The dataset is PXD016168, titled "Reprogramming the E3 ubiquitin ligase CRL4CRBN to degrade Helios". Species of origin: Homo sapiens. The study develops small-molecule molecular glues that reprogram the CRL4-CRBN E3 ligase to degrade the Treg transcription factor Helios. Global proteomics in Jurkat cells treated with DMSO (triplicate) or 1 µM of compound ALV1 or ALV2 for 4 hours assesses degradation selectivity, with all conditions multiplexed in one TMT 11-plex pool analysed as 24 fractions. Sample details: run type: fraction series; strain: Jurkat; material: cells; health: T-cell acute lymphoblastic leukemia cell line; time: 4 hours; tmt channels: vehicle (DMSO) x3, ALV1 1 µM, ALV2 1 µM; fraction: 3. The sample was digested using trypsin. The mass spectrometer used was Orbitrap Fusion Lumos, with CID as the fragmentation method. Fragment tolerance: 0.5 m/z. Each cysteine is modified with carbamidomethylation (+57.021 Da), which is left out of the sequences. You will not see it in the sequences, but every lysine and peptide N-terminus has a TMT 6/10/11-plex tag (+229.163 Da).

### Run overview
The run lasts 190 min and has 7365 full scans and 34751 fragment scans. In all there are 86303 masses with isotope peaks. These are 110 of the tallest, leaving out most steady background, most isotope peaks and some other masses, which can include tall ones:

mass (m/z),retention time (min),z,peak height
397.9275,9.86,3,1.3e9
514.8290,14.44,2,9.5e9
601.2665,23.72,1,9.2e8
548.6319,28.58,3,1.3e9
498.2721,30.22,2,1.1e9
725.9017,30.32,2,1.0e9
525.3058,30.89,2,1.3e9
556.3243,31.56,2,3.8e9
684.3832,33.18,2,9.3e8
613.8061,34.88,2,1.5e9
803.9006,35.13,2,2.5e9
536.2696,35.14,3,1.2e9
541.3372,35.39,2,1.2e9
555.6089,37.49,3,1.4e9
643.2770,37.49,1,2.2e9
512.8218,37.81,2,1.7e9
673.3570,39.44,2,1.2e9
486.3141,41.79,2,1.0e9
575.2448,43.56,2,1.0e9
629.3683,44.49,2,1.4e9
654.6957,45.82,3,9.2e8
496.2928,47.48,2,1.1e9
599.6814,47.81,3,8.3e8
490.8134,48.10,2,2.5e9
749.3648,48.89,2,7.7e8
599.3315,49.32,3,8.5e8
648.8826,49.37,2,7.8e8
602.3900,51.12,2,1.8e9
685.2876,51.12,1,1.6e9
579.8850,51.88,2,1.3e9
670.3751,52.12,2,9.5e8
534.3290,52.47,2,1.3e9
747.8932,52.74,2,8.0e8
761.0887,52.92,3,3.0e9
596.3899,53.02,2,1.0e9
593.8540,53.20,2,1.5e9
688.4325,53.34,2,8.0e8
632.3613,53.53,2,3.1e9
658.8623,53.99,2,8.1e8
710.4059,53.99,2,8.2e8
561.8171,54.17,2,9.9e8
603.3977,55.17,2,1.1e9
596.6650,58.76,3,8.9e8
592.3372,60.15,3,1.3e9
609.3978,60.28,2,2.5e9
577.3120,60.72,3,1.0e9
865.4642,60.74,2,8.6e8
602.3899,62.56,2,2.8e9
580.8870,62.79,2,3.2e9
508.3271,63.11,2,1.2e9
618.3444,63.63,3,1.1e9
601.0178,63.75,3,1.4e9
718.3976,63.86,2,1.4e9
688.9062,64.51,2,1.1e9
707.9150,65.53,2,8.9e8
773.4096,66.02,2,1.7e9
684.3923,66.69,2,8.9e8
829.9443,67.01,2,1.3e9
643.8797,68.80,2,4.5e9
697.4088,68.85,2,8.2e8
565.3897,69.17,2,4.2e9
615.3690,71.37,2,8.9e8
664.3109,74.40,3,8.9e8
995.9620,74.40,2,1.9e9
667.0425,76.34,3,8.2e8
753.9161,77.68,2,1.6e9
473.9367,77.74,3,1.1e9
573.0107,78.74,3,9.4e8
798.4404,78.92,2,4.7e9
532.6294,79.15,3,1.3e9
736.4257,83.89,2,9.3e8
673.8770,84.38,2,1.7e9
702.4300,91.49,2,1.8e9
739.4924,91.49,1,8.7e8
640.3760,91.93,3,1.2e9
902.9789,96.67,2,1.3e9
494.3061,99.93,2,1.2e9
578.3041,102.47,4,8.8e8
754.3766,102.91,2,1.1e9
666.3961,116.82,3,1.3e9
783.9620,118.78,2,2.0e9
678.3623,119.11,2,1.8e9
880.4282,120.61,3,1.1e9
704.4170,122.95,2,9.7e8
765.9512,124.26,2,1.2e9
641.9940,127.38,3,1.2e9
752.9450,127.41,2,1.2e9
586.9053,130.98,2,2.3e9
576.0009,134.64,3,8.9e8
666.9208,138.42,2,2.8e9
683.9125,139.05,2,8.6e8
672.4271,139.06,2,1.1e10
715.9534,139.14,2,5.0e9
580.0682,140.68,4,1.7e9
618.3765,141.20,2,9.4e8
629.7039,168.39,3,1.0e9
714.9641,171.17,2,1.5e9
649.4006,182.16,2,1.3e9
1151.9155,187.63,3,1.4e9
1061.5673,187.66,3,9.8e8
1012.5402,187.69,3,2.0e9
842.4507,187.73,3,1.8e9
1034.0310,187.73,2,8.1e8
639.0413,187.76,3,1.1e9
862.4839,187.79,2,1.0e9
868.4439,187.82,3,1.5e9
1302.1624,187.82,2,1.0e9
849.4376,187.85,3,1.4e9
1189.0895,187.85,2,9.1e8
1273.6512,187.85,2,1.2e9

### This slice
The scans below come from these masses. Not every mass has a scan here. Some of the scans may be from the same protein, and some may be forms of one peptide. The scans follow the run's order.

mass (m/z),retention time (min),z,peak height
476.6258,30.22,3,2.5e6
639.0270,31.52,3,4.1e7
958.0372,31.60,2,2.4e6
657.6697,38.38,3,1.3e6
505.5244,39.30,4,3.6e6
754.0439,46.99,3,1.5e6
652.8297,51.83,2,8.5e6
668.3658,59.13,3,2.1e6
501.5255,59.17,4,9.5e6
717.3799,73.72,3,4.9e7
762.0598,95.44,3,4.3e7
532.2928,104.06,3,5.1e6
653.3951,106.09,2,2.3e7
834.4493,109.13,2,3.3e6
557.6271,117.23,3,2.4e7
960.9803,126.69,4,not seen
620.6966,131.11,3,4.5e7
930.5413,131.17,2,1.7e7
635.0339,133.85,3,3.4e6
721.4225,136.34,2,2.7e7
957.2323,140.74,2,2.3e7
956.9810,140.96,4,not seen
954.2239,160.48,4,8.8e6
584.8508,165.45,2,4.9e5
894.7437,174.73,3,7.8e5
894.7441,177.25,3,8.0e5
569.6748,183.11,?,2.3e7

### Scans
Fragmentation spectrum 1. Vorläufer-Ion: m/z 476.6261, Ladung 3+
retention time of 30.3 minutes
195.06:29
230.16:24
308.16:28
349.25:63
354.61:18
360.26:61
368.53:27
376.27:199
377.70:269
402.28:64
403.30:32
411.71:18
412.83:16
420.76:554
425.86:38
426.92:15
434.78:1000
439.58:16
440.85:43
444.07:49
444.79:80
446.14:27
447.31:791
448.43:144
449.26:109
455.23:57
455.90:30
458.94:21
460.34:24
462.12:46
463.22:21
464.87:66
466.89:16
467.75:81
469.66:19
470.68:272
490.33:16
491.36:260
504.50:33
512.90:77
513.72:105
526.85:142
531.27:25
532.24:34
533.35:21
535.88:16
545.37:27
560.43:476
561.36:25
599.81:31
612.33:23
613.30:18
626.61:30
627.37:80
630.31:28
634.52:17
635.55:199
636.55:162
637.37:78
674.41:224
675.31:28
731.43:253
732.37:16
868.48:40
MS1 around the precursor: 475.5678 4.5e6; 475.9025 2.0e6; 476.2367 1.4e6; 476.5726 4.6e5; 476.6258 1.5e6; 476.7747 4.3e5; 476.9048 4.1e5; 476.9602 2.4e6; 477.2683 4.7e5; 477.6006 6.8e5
Peptide matches:
#1 TTLEGHLAK, confident
Labelled peaks: 349.25 y4^2, 376.27 y1, 377.70 y5^2, 434.78 b6^2, 447.31 y2, 448.43 y2+i, 470.68 precursor-H2O^3, 491.36 b7^2, 526.85 b8^2, 545.37 b3, 560.43 y3, 561.36 y3+i, 674.41 b4, 675.31 b4+i, 731.43 b5, 732.37 b5+i, 868.48 b6

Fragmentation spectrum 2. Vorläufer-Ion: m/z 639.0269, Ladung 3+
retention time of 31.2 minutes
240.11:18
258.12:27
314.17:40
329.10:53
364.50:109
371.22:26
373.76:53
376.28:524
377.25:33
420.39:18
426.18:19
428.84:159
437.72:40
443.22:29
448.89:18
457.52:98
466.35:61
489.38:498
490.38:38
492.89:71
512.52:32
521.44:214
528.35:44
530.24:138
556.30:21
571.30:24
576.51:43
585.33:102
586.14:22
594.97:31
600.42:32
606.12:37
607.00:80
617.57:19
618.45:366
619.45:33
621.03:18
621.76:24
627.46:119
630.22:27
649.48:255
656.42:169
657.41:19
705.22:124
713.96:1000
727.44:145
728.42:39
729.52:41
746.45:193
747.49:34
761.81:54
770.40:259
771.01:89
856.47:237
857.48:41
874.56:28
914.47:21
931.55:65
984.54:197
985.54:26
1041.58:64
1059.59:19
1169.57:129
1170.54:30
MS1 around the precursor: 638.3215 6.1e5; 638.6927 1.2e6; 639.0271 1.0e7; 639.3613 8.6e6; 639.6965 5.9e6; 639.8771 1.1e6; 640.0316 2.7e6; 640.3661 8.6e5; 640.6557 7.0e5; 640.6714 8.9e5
Peptide matches:
#1 VQAQAEQGQQELK, confident
Labelled peaks: 373.76 y4^2, 376.28 y1, 377.25 y1+i, 428.84 b6^2, 437.72 y5^2, 466.35 y6^2, 489.38 y2, 490.38 y2+i, 492.89 b7^2, 521.44 b8^2 or y7-H2O^2, 528.35 b3, 530.24 y7^2, 585.33 b9^2, 594.97 y8^2, 600.42 y3-H2O, 618.45 y3, 619.45 y3+i, 649.48 b10^2, 656.42 b4, 657.41 b4+i, 713.96 b11^2, 727.44 b5, 729.52 y4-NH3, 746.45 y4, 747.49 y4+i, 770.40 b12^2, 856.47 b6, 874.56 y5, 914.47 y6-NH3, 931.55 y6, 984.54 b7, 985.54 b7+i, 1041.58 b8, 1059.59 y7, 1169.57 b9, 1170.54 b9+i

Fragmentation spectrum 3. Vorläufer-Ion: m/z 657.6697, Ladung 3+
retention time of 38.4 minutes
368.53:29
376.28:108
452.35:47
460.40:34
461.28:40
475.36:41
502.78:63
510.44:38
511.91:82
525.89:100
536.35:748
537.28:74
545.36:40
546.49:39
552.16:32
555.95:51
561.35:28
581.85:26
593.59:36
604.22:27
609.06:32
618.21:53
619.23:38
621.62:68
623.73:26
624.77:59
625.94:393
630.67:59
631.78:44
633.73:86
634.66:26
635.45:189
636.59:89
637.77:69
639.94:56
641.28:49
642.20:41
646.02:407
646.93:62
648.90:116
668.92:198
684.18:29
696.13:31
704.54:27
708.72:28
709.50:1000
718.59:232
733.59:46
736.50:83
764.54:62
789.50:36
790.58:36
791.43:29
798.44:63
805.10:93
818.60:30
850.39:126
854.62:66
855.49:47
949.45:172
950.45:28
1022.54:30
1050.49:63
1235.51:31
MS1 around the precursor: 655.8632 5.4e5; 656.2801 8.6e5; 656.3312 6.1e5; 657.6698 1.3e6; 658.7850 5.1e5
Peptide matches:
#1 ESTGN(deam)MVTGQTVCK, fairly confident
Labelled peaks: 376.28 y1, 461.28 y6^2, 475.36 b7^2, 511.91 y7^2, 525.89 b8^2, 536.35 y2, 537.28 y2+i, 561.35 y8^2, 604.22 b4, 635.45 y3, 636.59 y3+i, 668.92 b11^2, 709.50 b12-H2O^2, 718.59 b12^2, 736.50 y4, 850.39 b6, 949.45 b7, 950.45 b7+i, 1022.54 y7, 1050.49 b8, 1235.51 b10

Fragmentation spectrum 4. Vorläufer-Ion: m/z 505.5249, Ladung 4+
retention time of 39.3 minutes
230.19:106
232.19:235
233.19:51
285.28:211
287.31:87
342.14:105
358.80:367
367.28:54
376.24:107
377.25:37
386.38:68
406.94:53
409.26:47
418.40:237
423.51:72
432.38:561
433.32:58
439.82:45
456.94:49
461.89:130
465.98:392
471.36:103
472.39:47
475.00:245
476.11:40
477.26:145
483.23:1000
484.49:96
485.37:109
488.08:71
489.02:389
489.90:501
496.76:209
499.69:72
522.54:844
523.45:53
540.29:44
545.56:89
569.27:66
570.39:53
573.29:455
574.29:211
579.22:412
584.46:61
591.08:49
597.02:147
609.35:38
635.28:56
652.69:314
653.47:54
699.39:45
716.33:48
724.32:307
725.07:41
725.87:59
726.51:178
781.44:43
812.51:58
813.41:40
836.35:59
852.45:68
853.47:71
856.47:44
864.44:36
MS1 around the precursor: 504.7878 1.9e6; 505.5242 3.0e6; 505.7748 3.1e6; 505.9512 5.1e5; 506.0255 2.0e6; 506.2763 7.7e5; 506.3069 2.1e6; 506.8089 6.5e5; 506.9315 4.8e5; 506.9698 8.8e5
Peptide matches:
#1 HSDM(ox)FLLKPEDGR, confident
Labelled peaks: 232.19 y2, 285.28 b3^2, 287.31 y5^2, 358.80 b4^2, 367.28 b1, 432.38 b5^2, 465.98 y6^2, 483.23 b8^3, 484.49 y10^3, 489.02 b6^2, 522.54 y7^2, 545.56 b7^2, 569.27 b3, 573.29 y5, 574.29 y5+i, 579.22 y8^2, 597.02 b11^3, 652.69 y9^2, 716.33 b4, 724.32 b8^2, 725.87 y10^2

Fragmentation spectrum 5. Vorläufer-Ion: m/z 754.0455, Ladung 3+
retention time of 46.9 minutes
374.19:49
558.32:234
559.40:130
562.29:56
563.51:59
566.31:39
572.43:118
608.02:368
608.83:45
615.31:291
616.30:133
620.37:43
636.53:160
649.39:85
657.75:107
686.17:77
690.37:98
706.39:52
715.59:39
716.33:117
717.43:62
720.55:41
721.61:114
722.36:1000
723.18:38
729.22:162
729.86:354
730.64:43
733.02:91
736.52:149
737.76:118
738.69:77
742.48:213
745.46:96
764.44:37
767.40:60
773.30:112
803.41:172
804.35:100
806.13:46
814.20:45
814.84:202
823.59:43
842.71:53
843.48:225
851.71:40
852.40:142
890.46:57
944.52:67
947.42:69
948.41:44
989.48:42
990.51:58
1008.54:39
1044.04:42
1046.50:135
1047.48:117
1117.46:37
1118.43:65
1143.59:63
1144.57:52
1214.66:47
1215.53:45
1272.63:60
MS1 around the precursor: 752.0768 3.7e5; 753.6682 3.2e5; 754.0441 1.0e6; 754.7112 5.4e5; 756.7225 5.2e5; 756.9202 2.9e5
Peptide matches:
#1 ASSSSGPSGPVAGWSTGPSGAAR, confident
Labelled peaks: 374.19 y4, 558.32 y6, 562.29 b4, 572.43 b11^2, 608.02 b12^2, 615.31 y7, 616.30 y7+i, 636.53 b13^2, 649.39 b5, 657.75 y14^2, 706.39 b6, 716.33 y8, 717.43 y8+i, 729.22 y16^2 or b14^2, 773.30 b15^2, 803.41 y9 or b7, 823.59 b16^2, 852.40 b17^2, 890.46 b8, 947.42 b9, 948.41 b9+i, 989.48 y10, 1046.50 y11, 1117.46 y12, 1143.59 b11, 1144.57 b11+i, 1214.66 b12, 1215.53 b12+i

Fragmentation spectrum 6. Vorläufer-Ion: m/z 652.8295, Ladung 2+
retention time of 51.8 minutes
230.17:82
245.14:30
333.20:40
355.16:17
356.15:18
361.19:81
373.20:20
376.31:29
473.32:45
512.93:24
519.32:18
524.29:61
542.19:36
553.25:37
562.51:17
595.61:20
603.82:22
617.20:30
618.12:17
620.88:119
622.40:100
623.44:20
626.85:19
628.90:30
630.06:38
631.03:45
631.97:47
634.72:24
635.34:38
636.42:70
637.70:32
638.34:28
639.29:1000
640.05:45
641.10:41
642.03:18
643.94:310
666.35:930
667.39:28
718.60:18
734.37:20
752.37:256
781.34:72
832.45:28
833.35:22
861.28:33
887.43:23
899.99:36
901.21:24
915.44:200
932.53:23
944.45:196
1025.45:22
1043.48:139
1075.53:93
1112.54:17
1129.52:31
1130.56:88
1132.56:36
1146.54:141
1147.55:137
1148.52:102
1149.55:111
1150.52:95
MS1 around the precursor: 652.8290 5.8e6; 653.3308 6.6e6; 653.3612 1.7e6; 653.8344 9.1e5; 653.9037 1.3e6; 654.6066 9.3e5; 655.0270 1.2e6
Peptide matches:
#1 MYDLYQSR, confident
Labelled peaks: 245.14 y2-NH3, 333.20 a1, 361.19 b1, 373.20 y3-NH3, 524.29 b2, 553.25 y4, 639.29 b3, 643.94 precursor-H2O^2, 666.35 y5, 667.39 y5+i, 734.37 b4-H2O, 752.37 b4, 781.34 y6, 887.43 a5, 915.44 b5, 944.45 y7, 1025.45 b6-H2O, 1043.48 b6, 1112.54 b7-H2O, 1130.56 b7

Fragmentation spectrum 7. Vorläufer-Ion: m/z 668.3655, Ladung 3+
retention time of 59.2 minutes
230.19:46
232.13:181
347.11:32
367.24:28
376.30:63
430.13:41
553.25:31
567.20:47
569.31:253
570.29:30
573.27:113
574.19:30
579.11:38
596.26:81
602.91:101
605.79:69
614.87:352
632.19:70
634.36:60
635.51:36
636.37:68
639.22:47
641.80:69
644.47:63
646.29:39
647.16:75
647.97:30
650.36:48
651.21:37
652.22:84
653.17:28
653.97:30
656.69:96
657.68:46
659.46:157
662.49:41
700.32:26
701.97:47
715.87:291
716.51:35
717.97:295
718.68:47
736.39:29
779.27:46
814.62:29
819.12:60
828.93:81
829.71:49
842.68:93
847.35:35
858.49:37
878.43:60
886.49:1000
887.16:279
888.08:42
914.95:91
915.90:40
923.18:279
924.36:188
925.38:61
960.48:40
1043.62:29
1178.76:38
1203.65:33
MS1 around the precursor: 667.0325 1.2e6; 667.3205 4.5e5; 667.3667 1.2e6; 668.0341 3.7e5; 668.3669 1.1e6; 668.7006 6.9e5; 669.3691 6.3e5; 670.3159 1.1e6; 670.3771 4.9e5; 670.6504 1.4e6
Relative to scan 4, the neutral mass is about 16.00 Da lighter. Shared peaks include that scan's b1, b3, y2, y5, y8^2 and y9^2. Shifted by that mass, divided by the ion's charge: scan 4's b4 to 700.32, b8^2 to 715.87, y10^2 to 717.97.
Peptide matches:
#1 HSDMFLLKPEDGR, confident
Labelled peaks: 232.13 y2, 347.11 y3, 367.24 b1, 569.31 b3, 570.29 b3+i, 573.27 y5, 574.19 y5+i, 579.11 y8^2, 652.22 y9^2, 700.32 b4, 715.87 b8^2, 717.97 y10^2, 819.12 y12^2, 828.93 b10^2, 847.35 b5, 886.49 b11^2, 914.95 b12^2, 960.48 b6, 1043.62 y7

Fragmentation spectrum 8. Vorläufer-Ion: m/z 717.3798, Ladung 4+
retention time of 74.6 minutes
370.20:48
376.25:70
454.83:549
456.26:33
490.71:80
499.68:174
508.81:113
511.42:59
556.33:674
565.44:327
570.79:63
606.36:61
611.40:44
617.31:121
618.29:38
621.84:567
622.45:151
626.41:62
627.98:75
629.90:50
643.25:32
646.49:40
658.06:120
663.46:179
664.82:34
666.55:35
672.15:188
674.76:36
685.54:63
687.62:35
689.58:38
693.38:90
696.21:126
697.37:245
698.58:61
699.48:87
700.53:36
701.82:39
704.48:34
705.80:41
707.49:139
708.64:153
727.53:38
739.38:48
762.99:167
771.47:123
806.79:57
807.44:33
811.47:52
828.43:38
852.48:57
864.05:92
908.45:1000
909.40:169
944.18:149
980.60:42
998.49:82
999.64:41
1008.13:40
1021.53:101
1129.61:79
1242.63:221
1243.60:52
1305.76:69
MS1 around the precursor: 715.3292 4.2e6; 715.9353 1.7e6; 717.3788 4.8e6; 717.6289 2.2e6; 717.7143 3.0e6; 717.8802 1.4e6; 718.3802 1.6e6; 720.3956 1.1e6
Peptide matches:
#1 HMLQLQCNAQAMTTIQHTGPK, confident
Labelled peaks: 370.20 b4^2, 376.25 y1, 456.26 y2-NH3, 490.71 b6^2, 556.33 y8^2, 606.36 y9^2, 611.40 b3, 627.98 b8^2, 663.46 b9^2 or y10-NH3^2, 672.15 y10^2, 707.49 y11^2, 727.53 b10^2, 739.38 b4, 762.99 b11^2, 771.47 y12^2, 852.48 b5, 864.05 y14^2, 944.18 y15^2, 980.60 b6, 1008.13 y16^2

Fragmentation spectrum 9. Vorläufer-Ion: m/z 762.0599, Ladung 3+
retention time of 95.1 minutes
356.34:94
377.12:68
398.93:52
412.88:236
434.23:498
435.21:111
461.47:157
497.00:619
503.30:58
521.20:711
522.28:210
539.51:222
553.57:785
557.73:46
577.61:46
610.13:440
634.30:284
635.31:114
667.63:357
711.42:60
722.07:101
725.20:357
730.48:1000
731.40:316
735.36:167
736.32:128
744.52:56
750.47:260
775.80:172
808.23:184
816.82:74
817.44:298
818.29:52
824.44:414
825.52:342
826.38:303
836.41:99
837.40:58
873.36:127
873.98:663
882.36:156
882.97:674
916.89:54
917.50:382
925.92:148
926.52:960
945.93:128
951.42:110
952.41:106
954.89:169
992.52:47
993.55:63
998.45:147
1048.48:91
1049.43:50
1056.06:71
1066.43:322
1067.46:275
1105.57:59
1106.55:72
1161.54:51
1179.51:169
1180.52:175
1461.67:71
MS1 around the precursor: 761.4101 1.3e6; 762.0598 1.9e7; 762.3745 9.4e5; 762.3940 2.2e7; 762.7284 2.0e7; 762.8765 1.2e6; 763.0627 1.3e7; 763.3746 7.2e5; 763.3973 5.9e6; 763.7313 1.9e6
Peptide matches:
#1 HSQELPAILDDTTLSGSDR, confident
Labelled peaks: 356.34 b4^2, 377.12 y3, 412.88 b5^2, 434.23 y4, 435.21 y4+i, 461.47 b6^2, 497.00 b7^2, 503.30 y5-H2O, 521.20 y5, 522.28 y5+i, 553.57 b8^2, 610.13 b9^2, 634.30 y6, 635.31 y6+i, 667.63 b10^2, 711.42 b4, 722.07 y14-H2O^2, 725.20 b11^2, 735.36 y7, 775.80 b12^2, 816.82 b13-H2O^2, 824.44 b5, 836.41 y8, 837.40 y8+i, 873.36 b14-H2O^2, 882.97 b14^2, 916.89 b15-H2O^2, 925.92 b15^2, 945.93 b16-NH3^2 or b16-H2O^2, 951.42 y9, 954.89 b16^2, 992.52 b7, 998.45 b17^2, 1048.48 y10-H2O, 1066.43 y10, 1067.46 y10+i, 1105.57 b8, 1161.54 y11-H2O, 1179.51 y11

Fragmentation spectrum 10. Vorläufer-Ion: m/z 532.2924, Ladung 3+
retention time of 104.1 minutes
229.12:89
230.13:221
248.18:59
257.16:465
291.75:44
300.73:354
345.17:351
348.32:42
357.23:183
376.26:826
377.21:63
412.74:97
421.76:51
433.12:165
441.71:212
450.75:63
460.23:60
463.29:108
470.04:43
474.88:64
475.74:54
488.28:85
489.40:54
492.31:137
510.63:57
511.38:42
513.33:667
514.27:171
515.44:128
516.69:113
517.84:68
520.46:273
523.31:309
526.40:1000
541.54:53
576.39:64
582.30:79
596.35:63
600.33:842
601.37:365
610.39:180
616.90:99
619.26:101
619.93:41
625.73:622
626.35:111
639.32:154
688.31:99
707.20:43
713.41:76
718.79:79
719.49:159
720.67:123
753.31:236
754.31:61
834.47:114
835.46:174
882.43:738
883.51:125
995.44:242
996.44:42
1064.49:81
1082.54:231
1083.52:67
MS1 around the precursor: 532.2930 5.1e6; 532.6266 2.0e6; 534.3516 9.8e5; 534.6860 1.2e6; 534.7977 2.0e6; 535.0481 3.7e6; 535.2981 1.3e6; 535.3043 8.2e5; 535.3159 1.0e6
Peptide matches:
#1 N(deam)FFNELSHK, confident
Labelled peaks: 257.16 y2^2, 300.73 y3^2, 345.17 b1, 348.32 y4-H2O^2, 357.23 y4^2, 376.26 y1, 412.74 y5-H2O^2, 421.76 y5^2, 441.71 b5^2, 492.31 b2, 513.33 y2, 514.27 y2+i, 526.40 precursor-H2O^3, 582.30 y3-H2O, 600.33 y3, 601.37 y3+i, 610.39 b8^2, 616.90 y8-H2O^2, 625.73 y8^2, 639.32 b3, 713.41 y4, 753.31 b4, 754.31 b4+i, 882.43 b5, 883.51 b5+i, 995.44 b6, 996.44 b6+i, 1064.49 b7-H2O, 1082.54 b7, 1083.52 b7+i

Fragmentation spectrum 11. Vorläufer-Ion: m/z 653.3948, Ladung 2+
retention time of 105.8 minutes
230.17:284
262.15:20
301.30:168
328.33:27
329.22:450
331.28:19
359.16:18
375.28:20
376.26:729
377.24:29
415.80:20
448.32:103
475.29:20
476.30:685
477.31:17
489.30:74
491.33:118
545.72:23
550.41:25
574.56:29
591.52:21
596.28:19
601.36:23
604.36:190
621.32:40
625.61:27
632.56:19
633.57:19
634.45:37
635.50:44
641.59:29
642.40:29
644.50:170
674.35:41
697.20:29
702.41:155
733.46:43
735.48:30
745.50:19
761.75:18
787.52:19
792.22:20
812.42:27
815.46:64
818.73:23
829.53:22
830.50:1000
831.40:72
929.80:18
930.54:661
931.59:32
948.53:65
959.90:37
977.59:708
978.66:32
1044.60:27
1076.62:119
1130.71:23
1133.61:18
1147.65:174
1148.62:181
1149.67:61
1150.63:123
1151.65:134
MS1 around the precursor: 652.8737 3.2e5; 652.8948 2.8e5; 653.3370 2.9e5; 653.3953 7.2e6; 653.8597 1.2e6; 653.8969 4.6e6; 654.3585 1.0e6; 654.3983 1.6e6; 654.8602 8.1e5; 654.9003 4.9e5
Peptide matches:
#1 VFPEIDK, confident
Labelled peaks: 301.30 a1, 329.22 b1, 376.26 y1, 377.24 y1+i, 448.32 a2, 476.30 b2, 477.31 b2+i, 489.30 y6^2, 491.33 y2, 604.36 y3, 644.50 precursor-H2O^2, 702.41 b4, 733.46 y4, 812.42 y5-H2O, 815.46 b5, 830.50 y5, 831.40 y5+i, 930.54 b6, 931.59 b6+i, 977.59 y6, 978.66 y6+i

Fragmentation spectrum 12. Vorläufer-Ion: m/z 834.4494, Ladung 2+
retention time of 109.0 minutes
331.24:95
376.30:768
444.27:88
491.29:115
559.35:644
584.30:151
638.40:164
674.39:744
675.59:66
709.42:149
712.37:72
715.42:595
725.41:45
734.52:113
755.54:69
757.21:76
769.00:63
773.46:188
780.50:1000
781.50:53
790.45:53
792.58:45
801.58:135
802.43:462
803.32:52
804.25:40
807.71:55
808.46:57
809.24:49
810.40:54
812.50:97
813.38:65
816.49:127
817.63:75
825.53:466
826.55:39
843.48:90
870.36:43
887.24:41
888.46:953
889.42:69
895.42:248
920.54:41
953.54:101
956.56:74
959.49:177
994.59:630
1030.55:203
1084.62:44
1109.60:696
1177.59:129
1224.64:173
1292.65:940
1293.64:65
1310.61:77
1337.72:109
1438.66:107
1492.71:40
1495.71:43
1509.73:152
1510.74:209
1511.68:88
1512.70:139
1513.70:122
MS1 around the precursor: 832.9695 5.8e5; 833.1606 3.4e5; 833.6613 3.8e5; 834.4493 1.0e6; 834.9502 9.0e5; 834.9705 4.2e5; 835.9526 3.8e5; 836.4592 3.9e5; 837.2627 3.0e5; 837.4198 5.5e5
Peptide matches:
#1 TLDDVDAAFDK, confident
Labelled peaks: 331.24 b1, 376.30 y1, 444.27 b2, 491.29 y2, 559.35 b3, 638.40 y3, 674.39 b4, 709.42 y4, 755.54 b5-H2O, 773.46 b5, 780.50 y5, 781.50 y5+i, 825.53 precursor-H2O^2, 870.36 b6-H2O, 888.46 b6, 889.42 b6+i, 895.42 y6, 959.49 b7, 994.59 y7, 1030.55 b8, 1109.60 y8, 1177.59 b9, 1224.64 y9, 1292.65 b10, 1293.64 b10+i, 1337.72 y10

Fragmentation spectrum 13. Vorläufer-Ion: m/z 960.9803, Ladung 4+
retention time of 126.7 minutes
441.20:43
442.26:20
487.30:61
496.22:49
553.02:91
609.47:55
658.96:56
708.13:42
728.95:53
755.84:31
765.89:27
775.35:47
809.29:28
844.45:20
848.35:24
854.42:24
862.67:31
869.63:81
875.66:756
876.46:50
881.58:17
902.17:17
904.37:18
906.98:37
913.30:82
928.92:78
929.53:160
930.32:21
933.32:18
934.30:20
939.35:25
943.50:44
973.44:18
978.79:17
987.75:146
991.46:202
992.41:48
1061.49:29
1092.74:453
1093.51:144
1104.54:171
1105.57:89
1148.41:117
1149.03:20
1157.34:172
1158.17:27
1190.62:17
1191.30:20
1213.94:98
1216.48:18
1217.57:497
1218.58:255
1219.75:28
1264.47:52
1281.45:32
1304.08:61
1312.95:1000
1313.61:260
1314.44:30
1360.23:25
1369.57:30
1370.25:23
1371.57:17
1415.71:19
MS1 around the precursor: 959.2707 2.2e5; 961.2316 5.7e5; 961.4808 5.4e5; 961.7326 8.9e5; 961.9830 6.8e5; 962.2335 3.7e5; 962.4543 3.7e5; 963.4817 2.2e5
Peptide matches:
#1 ETGEESEIIPTLEPLPPHEVPGHQSVFM(ox)NEPR, confident
Labelled peaks: 553.02 b8^2, 775.35 b5, 809.29 y6, 875.66 y23^3, 913.30 y24^3, 987.75 y17^2, 991.46 b7, 992.41 b7+i, 1092.74 y19^2, 1104.54 b8, 1105.57 b8+i, 1148.41 y20-H2O^2 or y20-NH3^2, 1157.34 y20^2, 1213.94 y21^2 or b20^2, 1217.57 b9, 1218.58 b9+i, 1264.47 y22^2, 1312.95 y23^2, 1415.71 b11

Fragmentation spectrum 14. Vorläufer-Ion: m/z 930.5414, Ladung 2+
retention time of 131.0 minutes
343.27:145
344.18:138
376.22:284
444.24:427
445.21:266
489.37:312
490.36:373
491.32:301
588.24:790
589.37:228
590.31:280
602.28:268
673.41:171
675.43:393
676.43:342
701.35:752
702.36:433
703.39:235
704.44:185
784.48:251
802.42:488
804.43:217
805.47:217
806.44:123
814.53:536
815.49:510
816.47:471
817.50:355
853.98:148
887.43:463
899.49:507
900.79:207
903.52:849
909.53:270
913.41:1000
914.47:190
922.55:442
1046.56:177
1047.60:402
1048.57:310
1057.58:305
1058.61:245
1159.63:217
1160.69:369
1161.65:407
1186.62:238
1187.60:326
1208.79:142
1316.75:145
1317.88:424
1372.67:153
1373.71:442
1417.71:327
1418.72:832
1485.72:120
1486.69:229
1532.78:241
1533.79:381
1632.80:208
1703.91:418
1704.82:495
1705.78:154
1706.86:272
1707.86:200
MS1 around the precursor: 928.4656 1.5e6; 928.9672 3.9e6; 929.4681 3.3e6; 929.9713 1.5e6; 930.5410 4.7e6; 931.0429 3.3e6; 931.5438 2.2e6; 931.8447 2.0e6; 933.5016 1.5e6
Peptide matches:
#1 VDTGVILEEGELK, fairly confident
Labelled peaks: 376.22 y1, 444.24 b2, 489.37 y2, 602.28 b4, 673.41 a5, 675.43 y4, 701.35 b5, 702.36 b5+i, 804.43 y5, 814.53 b6, 909.53 b7-H2O, 1046.56 y7, 1159.63 y8

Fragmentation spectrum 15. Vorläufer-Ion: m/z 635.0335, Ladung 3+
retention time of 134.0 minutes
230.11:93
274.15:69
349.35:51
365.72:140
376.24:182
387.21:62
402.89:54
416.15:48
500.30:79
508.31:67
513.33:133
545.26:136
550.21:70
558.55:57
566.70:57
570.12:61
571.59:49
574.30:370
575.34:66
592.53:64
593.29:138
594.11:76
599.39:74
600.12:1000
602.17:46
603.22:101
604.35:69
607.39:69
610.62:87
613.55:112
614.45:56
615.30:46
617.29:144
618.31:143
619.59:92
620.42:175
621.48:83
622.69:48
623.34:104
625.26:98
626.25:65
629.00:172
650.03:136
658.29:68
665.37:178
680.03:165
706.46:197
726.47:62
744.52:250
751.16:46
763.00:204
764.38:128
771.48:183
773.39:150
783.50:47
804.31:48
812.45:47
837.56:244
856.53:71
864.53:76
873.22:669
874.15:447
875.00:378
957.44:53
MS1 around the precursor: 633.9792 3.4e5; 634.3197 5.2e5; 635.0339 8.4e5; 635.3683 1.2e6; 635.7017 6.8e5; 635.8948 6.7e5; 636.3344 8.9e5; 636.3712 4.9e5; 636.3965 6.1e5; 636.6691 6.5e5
Peptide matches:
#1 WEILWSERPTK, confident
Labelled peaks: 365.72 y4^2, 376.24 y1, 545.26 b2, 566.70 y7^2, 574.30 y3, 575.34 y3+i, 623.34 y8^2, 629.00 precursor-H2O^3, 658.29 b3, 665.37 b8^2, 680.03 y9^2, 744.52 y10^2, 764.38 b10^2, 771.48 b4, 957.44 b5

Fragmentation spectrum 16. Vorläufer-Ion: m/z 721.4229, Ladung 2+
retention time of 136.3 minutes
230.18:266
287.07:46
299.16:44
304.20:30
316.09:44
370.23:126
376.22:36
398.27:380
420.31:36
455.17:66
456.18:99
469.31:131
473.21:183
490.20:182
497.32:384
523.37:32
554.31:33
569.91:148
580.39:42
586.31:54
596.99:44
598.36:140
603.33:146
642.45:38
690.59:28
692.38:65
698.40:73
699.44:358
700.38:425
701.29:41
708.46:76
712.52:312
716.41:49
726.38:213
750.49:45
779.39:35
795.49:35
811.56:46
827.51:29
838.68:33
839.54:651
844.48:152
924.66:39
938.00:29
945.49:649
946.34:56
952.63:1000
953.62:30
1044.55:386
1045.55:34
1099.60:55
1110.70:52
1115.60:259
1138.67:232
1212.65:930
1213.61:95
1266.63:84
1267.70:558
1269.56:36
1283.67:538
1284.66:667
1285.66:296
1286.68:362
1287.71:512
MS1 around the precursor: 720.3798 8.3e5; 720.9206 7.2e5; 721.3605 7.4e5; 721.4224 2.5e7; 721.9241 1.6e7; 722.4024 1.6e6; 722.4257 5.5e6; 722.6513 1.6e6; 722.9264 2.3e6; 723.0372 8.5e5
Peptide matches:
#1 PAVTQLLWER, confident
Labelled peaks: 287.07 y2-NH3, 299.16 a1, 304.20 y2, 370.23 a2, 398.27 b2, 469.31 a3, 473.21 y3-NH3 or y7^2, 490.20 y3, 497.32 b3, 580.39 b4-H2O, 586.31 y4-NH3, 598.36 b4, 603.33 y4, 708.46 b5-H2O, 712.52 precursor-H2O^2, 716.41 y5, 726.38 b5, 811.56 a6, 827.51 y6-NH3, 839.54 b6, 844.48 y6, 924.66 a7, 945.49 y7, 946.34 y7+i, 952.63 b7, 953.62 b7+i, 1044.55 y8, 1045.55 y8+i, 1110.70 a8, 1115.60 y9, 1138.67 b8, 1267.70 b9

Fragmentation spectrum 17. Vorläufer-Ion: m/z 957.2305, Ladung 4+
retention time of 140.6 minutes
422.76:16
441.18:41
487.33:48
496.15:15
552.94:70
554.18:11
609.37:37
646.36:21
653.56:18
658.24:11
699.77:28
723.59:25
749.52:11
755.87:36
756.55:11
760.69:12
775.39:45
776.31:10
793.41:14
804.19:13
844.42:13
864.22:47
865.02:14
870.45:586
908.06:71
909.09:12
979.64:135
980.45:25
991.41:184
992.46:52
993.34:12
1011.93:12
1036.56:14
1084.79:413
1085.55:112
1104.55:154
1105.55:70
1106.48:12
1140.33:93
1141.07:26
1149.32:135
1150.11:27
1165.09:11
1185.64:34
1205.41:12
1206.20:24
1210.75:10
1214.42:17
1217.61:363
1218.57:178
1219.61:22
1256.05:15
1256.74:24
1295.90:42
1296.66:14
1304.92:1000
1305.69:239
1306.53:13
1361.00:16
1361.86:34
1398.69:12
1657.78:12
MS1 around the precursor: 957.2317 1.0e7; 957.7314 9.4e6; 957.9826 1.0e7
Peptide matches:
#1 ETGEESEIIPTLEPLPPHEVPGHQSVFMNEPR isolated at M+1, leaning
Labelled peaks: 552.94 b8^2, 609.37 b9^2, 699.77 y12^2, 723.59 y19^3, 870.45 y23^3, 908.06 y24^3, 979.64 y17^2, 991.41 b7, 992.46 b7+i, 1084.79 y19^2, 1104.55 b8, 1105.55 b8+i, 1140.33 y20-H2O^2, 1149.32 y20^2, 1217.61 b9, 1218.57 b9+i, 1295.90 y23-H2O^2, 1304.92 y23^2

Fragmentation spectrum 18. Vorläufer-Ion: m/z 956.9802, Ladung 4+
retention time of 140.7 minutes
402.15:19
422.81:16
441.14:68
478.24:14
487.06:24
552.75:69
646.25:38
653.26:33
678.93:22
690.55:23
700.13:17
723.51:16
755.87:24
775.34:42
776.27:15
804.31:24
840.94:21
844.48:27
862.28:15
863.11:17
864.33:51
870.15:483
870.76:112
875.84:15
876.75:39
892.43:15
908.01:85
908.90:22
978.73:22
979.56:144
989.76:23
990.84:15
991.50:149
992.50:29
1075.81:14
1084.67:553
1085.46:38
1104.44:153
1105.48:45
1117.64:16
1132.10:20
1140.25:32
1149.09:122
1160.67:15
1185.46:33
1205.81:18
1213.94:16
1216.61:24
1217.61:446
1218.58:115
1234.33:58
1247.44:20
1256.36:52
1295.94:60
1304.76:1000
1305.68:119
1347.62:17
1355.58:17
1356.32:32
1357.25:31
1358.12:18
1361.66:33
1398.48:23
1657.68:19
Against scan 13, the neutral mass is about 16.00 Da lighter. The peaks in common include scan 13's b7, b8, b8^2 and b9. Moved by the same mass, divided by the ion's charge: that scan's y19^2 to 1084.67, y20^2 to 1149.09, y22^2 to 1256.36, y23^2 to 1304.76, y23^3 to 870.15.
Peptide matches:
#1 ETGEESEIIPTLEPLPPHEVPGHQSVFMNEPR, confident
Labelled peaks: 552.75 b8^2, 870.15 y23^3, 892.43 y7, 908.01 y24^3, 979.56 y17^2 or y8, 991.50 b7, 992.50 b7+i, 1084.67 y19^2, 1104.44 b8, 1105.48 b8+i, 1149.09 y20^2, 1217.61 b9, 1218.58 b9+i, 1256.36 y22^2, 1304.76 y23^2, 1361.66 y24^2

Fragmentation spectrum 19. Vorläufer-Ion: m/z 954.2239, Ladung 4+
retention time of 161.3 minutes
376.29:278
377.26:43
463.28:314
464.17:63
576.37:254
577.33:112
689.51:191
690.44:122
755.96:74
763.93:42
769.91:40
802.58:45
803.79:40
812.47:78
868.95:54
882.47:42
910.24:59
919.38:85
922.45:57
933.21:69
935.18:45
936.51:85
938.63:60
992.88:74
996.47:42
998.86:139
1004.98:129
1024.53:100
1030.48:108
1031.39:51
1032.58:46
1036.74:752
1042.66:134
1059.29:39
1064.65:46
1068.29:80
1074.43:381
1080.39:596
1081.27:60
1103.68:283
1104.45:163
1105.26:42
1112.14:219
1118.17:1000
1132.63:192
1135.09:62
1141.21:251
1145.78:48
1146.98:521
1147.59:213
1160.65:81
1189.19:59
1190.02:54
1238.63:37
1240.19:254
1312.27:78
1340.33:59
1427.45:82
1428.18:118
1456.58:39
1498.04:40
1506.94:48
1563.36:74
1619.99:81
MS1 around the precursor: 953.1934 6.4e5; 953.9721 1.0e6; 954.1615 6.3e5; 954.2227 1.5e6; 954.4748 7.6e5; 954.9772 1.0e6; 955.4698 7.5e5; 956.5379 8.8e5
Peptide matches: no confident match

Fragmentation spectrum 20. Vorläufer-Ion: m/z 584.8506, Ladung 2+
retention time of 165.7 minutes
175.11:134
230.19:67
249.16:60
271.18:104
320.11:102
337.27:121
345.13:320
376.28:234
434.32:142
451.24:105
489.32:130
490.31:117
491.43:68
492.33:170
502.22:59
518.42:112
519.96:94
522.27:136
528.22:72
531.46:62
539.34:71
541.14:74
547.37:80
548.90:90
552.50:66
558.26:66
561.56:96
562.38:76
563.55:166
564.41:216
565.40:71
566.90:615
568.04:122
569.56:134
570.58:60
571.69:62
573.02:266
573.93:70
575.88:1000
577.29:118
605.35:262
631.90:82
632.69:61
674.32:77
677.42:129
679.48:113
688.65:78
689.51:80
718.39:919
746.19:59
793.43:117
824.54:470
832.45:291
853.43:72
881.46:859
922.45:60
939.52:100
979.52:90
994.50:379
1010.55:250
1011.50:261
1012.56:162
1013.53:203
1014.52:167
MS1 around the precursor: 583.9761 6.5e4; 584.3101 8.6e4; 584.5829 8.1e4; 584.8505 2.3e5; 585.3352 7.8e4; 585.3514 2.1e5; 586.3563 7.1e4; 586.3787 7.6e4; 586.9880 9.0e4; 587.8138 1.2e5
Peptide matches:
#1 DFLLYLR, confident
Labelled peaks: 175.11 y1, 271.18 y2-NH3, 345.13 b1, 434.32 y3-NH3, 451.24 y3, 492.33 b2, 547.37 y4-NH3, 564.41 y4, 565.40 y4+i, 575.88 precursor-H2O^2, 577.29 a3, 605.35 b3, 677.42 y5, 718.39 b4, 824.54 y6, 853.43 a5, 881.46 b5, 994.50 b6

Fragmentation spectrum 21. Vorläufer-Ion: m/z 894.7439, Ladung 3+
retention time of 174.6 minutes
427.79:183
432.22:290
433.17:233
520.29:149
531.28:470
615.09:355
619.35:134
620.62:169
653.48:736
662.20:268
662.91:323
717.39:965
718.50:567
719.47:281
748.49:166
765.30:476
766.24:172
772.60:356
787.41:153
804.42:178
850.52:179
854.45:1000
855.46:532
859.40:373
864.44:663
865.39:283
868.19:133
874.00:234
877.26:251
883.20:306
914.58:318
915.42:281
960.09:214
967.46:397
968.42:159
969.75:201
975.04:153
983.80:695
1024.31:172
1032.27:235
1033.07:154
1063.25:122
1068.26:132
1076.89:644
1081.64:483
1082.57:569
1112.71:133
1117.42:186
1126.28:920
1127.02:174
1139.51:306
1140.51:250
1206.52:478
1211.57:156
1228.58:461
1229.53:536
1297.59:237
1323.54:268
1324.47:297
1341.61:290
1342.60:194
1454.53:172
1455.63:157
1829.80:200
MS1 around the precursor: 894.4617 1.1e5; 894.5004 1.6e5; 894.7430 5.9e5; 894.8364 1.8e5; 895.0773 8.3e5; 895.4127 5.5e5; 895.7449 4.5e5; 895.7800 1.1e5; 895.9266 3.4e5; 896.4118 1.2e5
Peptide matches:
#1 EMCDVCDTTIFNLHWVCPR, confident
Labelled peaks: 427.79 y6^2, 432.22 y3, 531.28 y4, 615.09 y9^2, 717.39 y5, 718.50 y5+i, 765.30 b4, 766.24 b4+i, 772.60 y12^2, 854.45 y6, 855.46 y6+i, 864.44 b5, 865.39 b5+i, 967.46 y7, 968.42 y7+i, 983.80 b14^2, 1024.31 b6, 1076.89 b15^2, 1081.64 y8, 1126.28 b16^2, 1139.51 b7, 1140.51 b7+i, 1206.52 b17^2, 1211.57 y9-NH3, 1228.58 y9, 1323.54 b9-H2O, 1341.61 b9, 1342.60 b9+i, 1454.53 b10, 1455.63 b10+i

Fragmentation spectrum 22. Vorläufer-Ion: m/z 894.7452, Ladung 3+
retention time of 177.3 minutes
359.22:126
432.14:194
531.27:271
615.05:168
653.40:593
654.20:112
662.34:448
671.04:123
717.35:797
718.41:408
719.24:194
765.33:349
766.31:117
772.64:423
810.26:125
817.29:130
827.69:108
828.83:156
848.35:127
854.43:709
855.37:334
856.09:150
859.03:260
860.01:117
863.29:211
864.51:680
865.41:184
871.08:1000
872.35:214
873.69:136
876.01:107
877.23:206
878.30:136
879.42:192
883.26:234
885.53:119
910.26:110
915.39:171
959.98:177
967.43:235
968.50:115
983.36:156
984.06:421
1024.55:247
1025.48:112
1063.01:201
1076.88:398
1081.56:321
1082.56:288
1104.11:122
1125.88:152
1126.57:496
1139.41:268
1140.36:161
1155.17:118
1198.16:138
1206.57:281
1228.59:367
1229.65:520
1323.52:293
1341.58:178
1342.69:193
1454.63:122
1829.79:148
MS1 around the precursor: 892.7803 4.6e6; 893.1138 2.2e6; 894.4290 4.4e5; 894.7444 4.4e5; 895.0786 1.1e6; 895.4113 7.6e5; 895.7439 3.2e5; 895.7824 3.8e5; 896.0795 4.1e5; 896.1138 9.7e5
Same precursor as scan 21, but 3 min later. Recurring here: that scan's y4, y5, y6, y7, y8, y9, y9^2 and y12^2.
Peptide matches:
#1 EMCDVCDTTIFNLHWVCPR, confident
Labelled peaks: 359.22 b1, 432.14 y3, 531.27 y4, 615.05 y9^2, 662.34 b9-H2O^2, 717.35 y5, 718.41 y5+i, 765.33 b4, 766.31 b4+i, 772.64 y12^2, 854.43 y6, 855.37 y6+i, 864.51 b5, 865.41 b5+i, 910.26 y14^2, 915.39 b13^2, 967.43 y7, 968.50 y7+i, 983.36 b14^2, 1024.55 b6, 1025.48 b6+i, 1076.88 b15^2, 1081.56 y8, 1125.88 b16^2, 1139.41 b7, 1140.36 b7+i, 1228.59 y9, 1323.52 b9-H2O, 1341.58 b9, 1454.63 b10

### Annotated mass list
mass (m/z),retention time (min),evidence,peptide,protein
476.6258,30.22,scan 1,TTLEGHLAK,KIFC1
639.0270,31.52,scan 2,VQAQAEQGQQELK,KIFC1
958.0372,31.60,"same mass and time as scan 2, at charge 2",VQAQAEQGQQELK,KIFC1
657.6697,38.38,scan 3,ESTGN(deam)MVTGQTVCK,NCAPD2
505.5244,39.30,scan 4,HSDM(ox)FLLKPEDGR,KLHDC4
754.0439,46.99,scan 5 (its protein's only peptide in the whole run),ASSSSGPSGPVAGWSTGPSGAAR,TMEM70 (rests on one peptide)
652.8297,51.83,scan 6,MYDLYQSR,CPSF2
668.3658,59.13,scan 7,HSDMFLLKPEDGR,KLHDC4
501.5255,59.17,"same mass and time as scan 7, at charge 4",HSDMFLLKPEDGR,KLHDC4
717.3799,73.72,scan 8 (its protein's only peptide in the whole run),HMLQLQCNAQAMTTIQHTGPK,SMYD4 (rests on one peptide)
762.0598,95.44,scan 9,HSQELPAILDDTTLSGSDR,NCAPD2
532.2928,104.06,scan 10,N(deam)FFNELSHK,NCAPD2
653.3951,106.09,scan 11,VFPEIDK,DUS1L
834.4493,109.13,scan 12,TLDDVDAAFDK,CPSF2
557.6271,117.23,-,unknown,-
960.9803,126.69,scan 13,ETGEESEIIPTLEPLPPHEVPGHQSVFM(ox)NEPR,CPSF2
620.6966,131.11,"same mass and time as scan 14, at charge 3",VDTGVILEEGELK,CPSF2
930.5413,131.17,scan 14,VDTGVILEEGELK,CPSF2
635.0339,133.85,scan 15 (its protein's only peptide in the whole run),WEILWSERPTK,FBXL4 (rests on one peptide)
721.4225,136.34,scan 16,PAVTQLLWER,NCAPD2
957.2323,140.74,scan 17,ETGEESEIIPTLEPLPPHEVPGHQSVFMNEPR isolated at M+1 (uncertain),"CPSF2, if the peptide is right"
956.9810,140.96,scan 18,ETGEESEIIPTLEPLPPHEVPGHQSVFMNEPR,CPSF2
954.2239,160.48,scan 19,unknown,-
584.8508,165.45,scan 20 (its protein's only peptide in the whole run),DFLLYLR,B3GNT2 (rests on one peptide)
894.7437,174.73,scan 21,EMCDVCDTTIFNLHWVCPR,KDM3A
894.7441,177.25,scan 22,EMCDVCDTTIFNLHWVCPR,KDM3A
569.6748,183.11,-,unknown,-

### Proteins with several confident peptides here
- Scans 1 and 2: 2 peptides of Kinesin-like protein KIFC1 (KIFC1, Q9BW19). These scans cover residues 186-207 of its 673 residues.
- Scans 3, 9, 10 and 16: 4 peptides of Condensin complex subunit 1 (NCAPD2, Q15021). These scans cover residues 92-110, 584-597, 750-759 and 1151-1159 of its 1401 residues.
- Scans 6, 12, 13, 14 and 18: 4 peptides of Cleavage and polyadenylation specificity factor subunit 2 (CPSF2, Q9P2I0). These scans cover residues 98-105, 115-125, 642-654 and 689-720 of its 782 residues. Scan 17 may belong here too.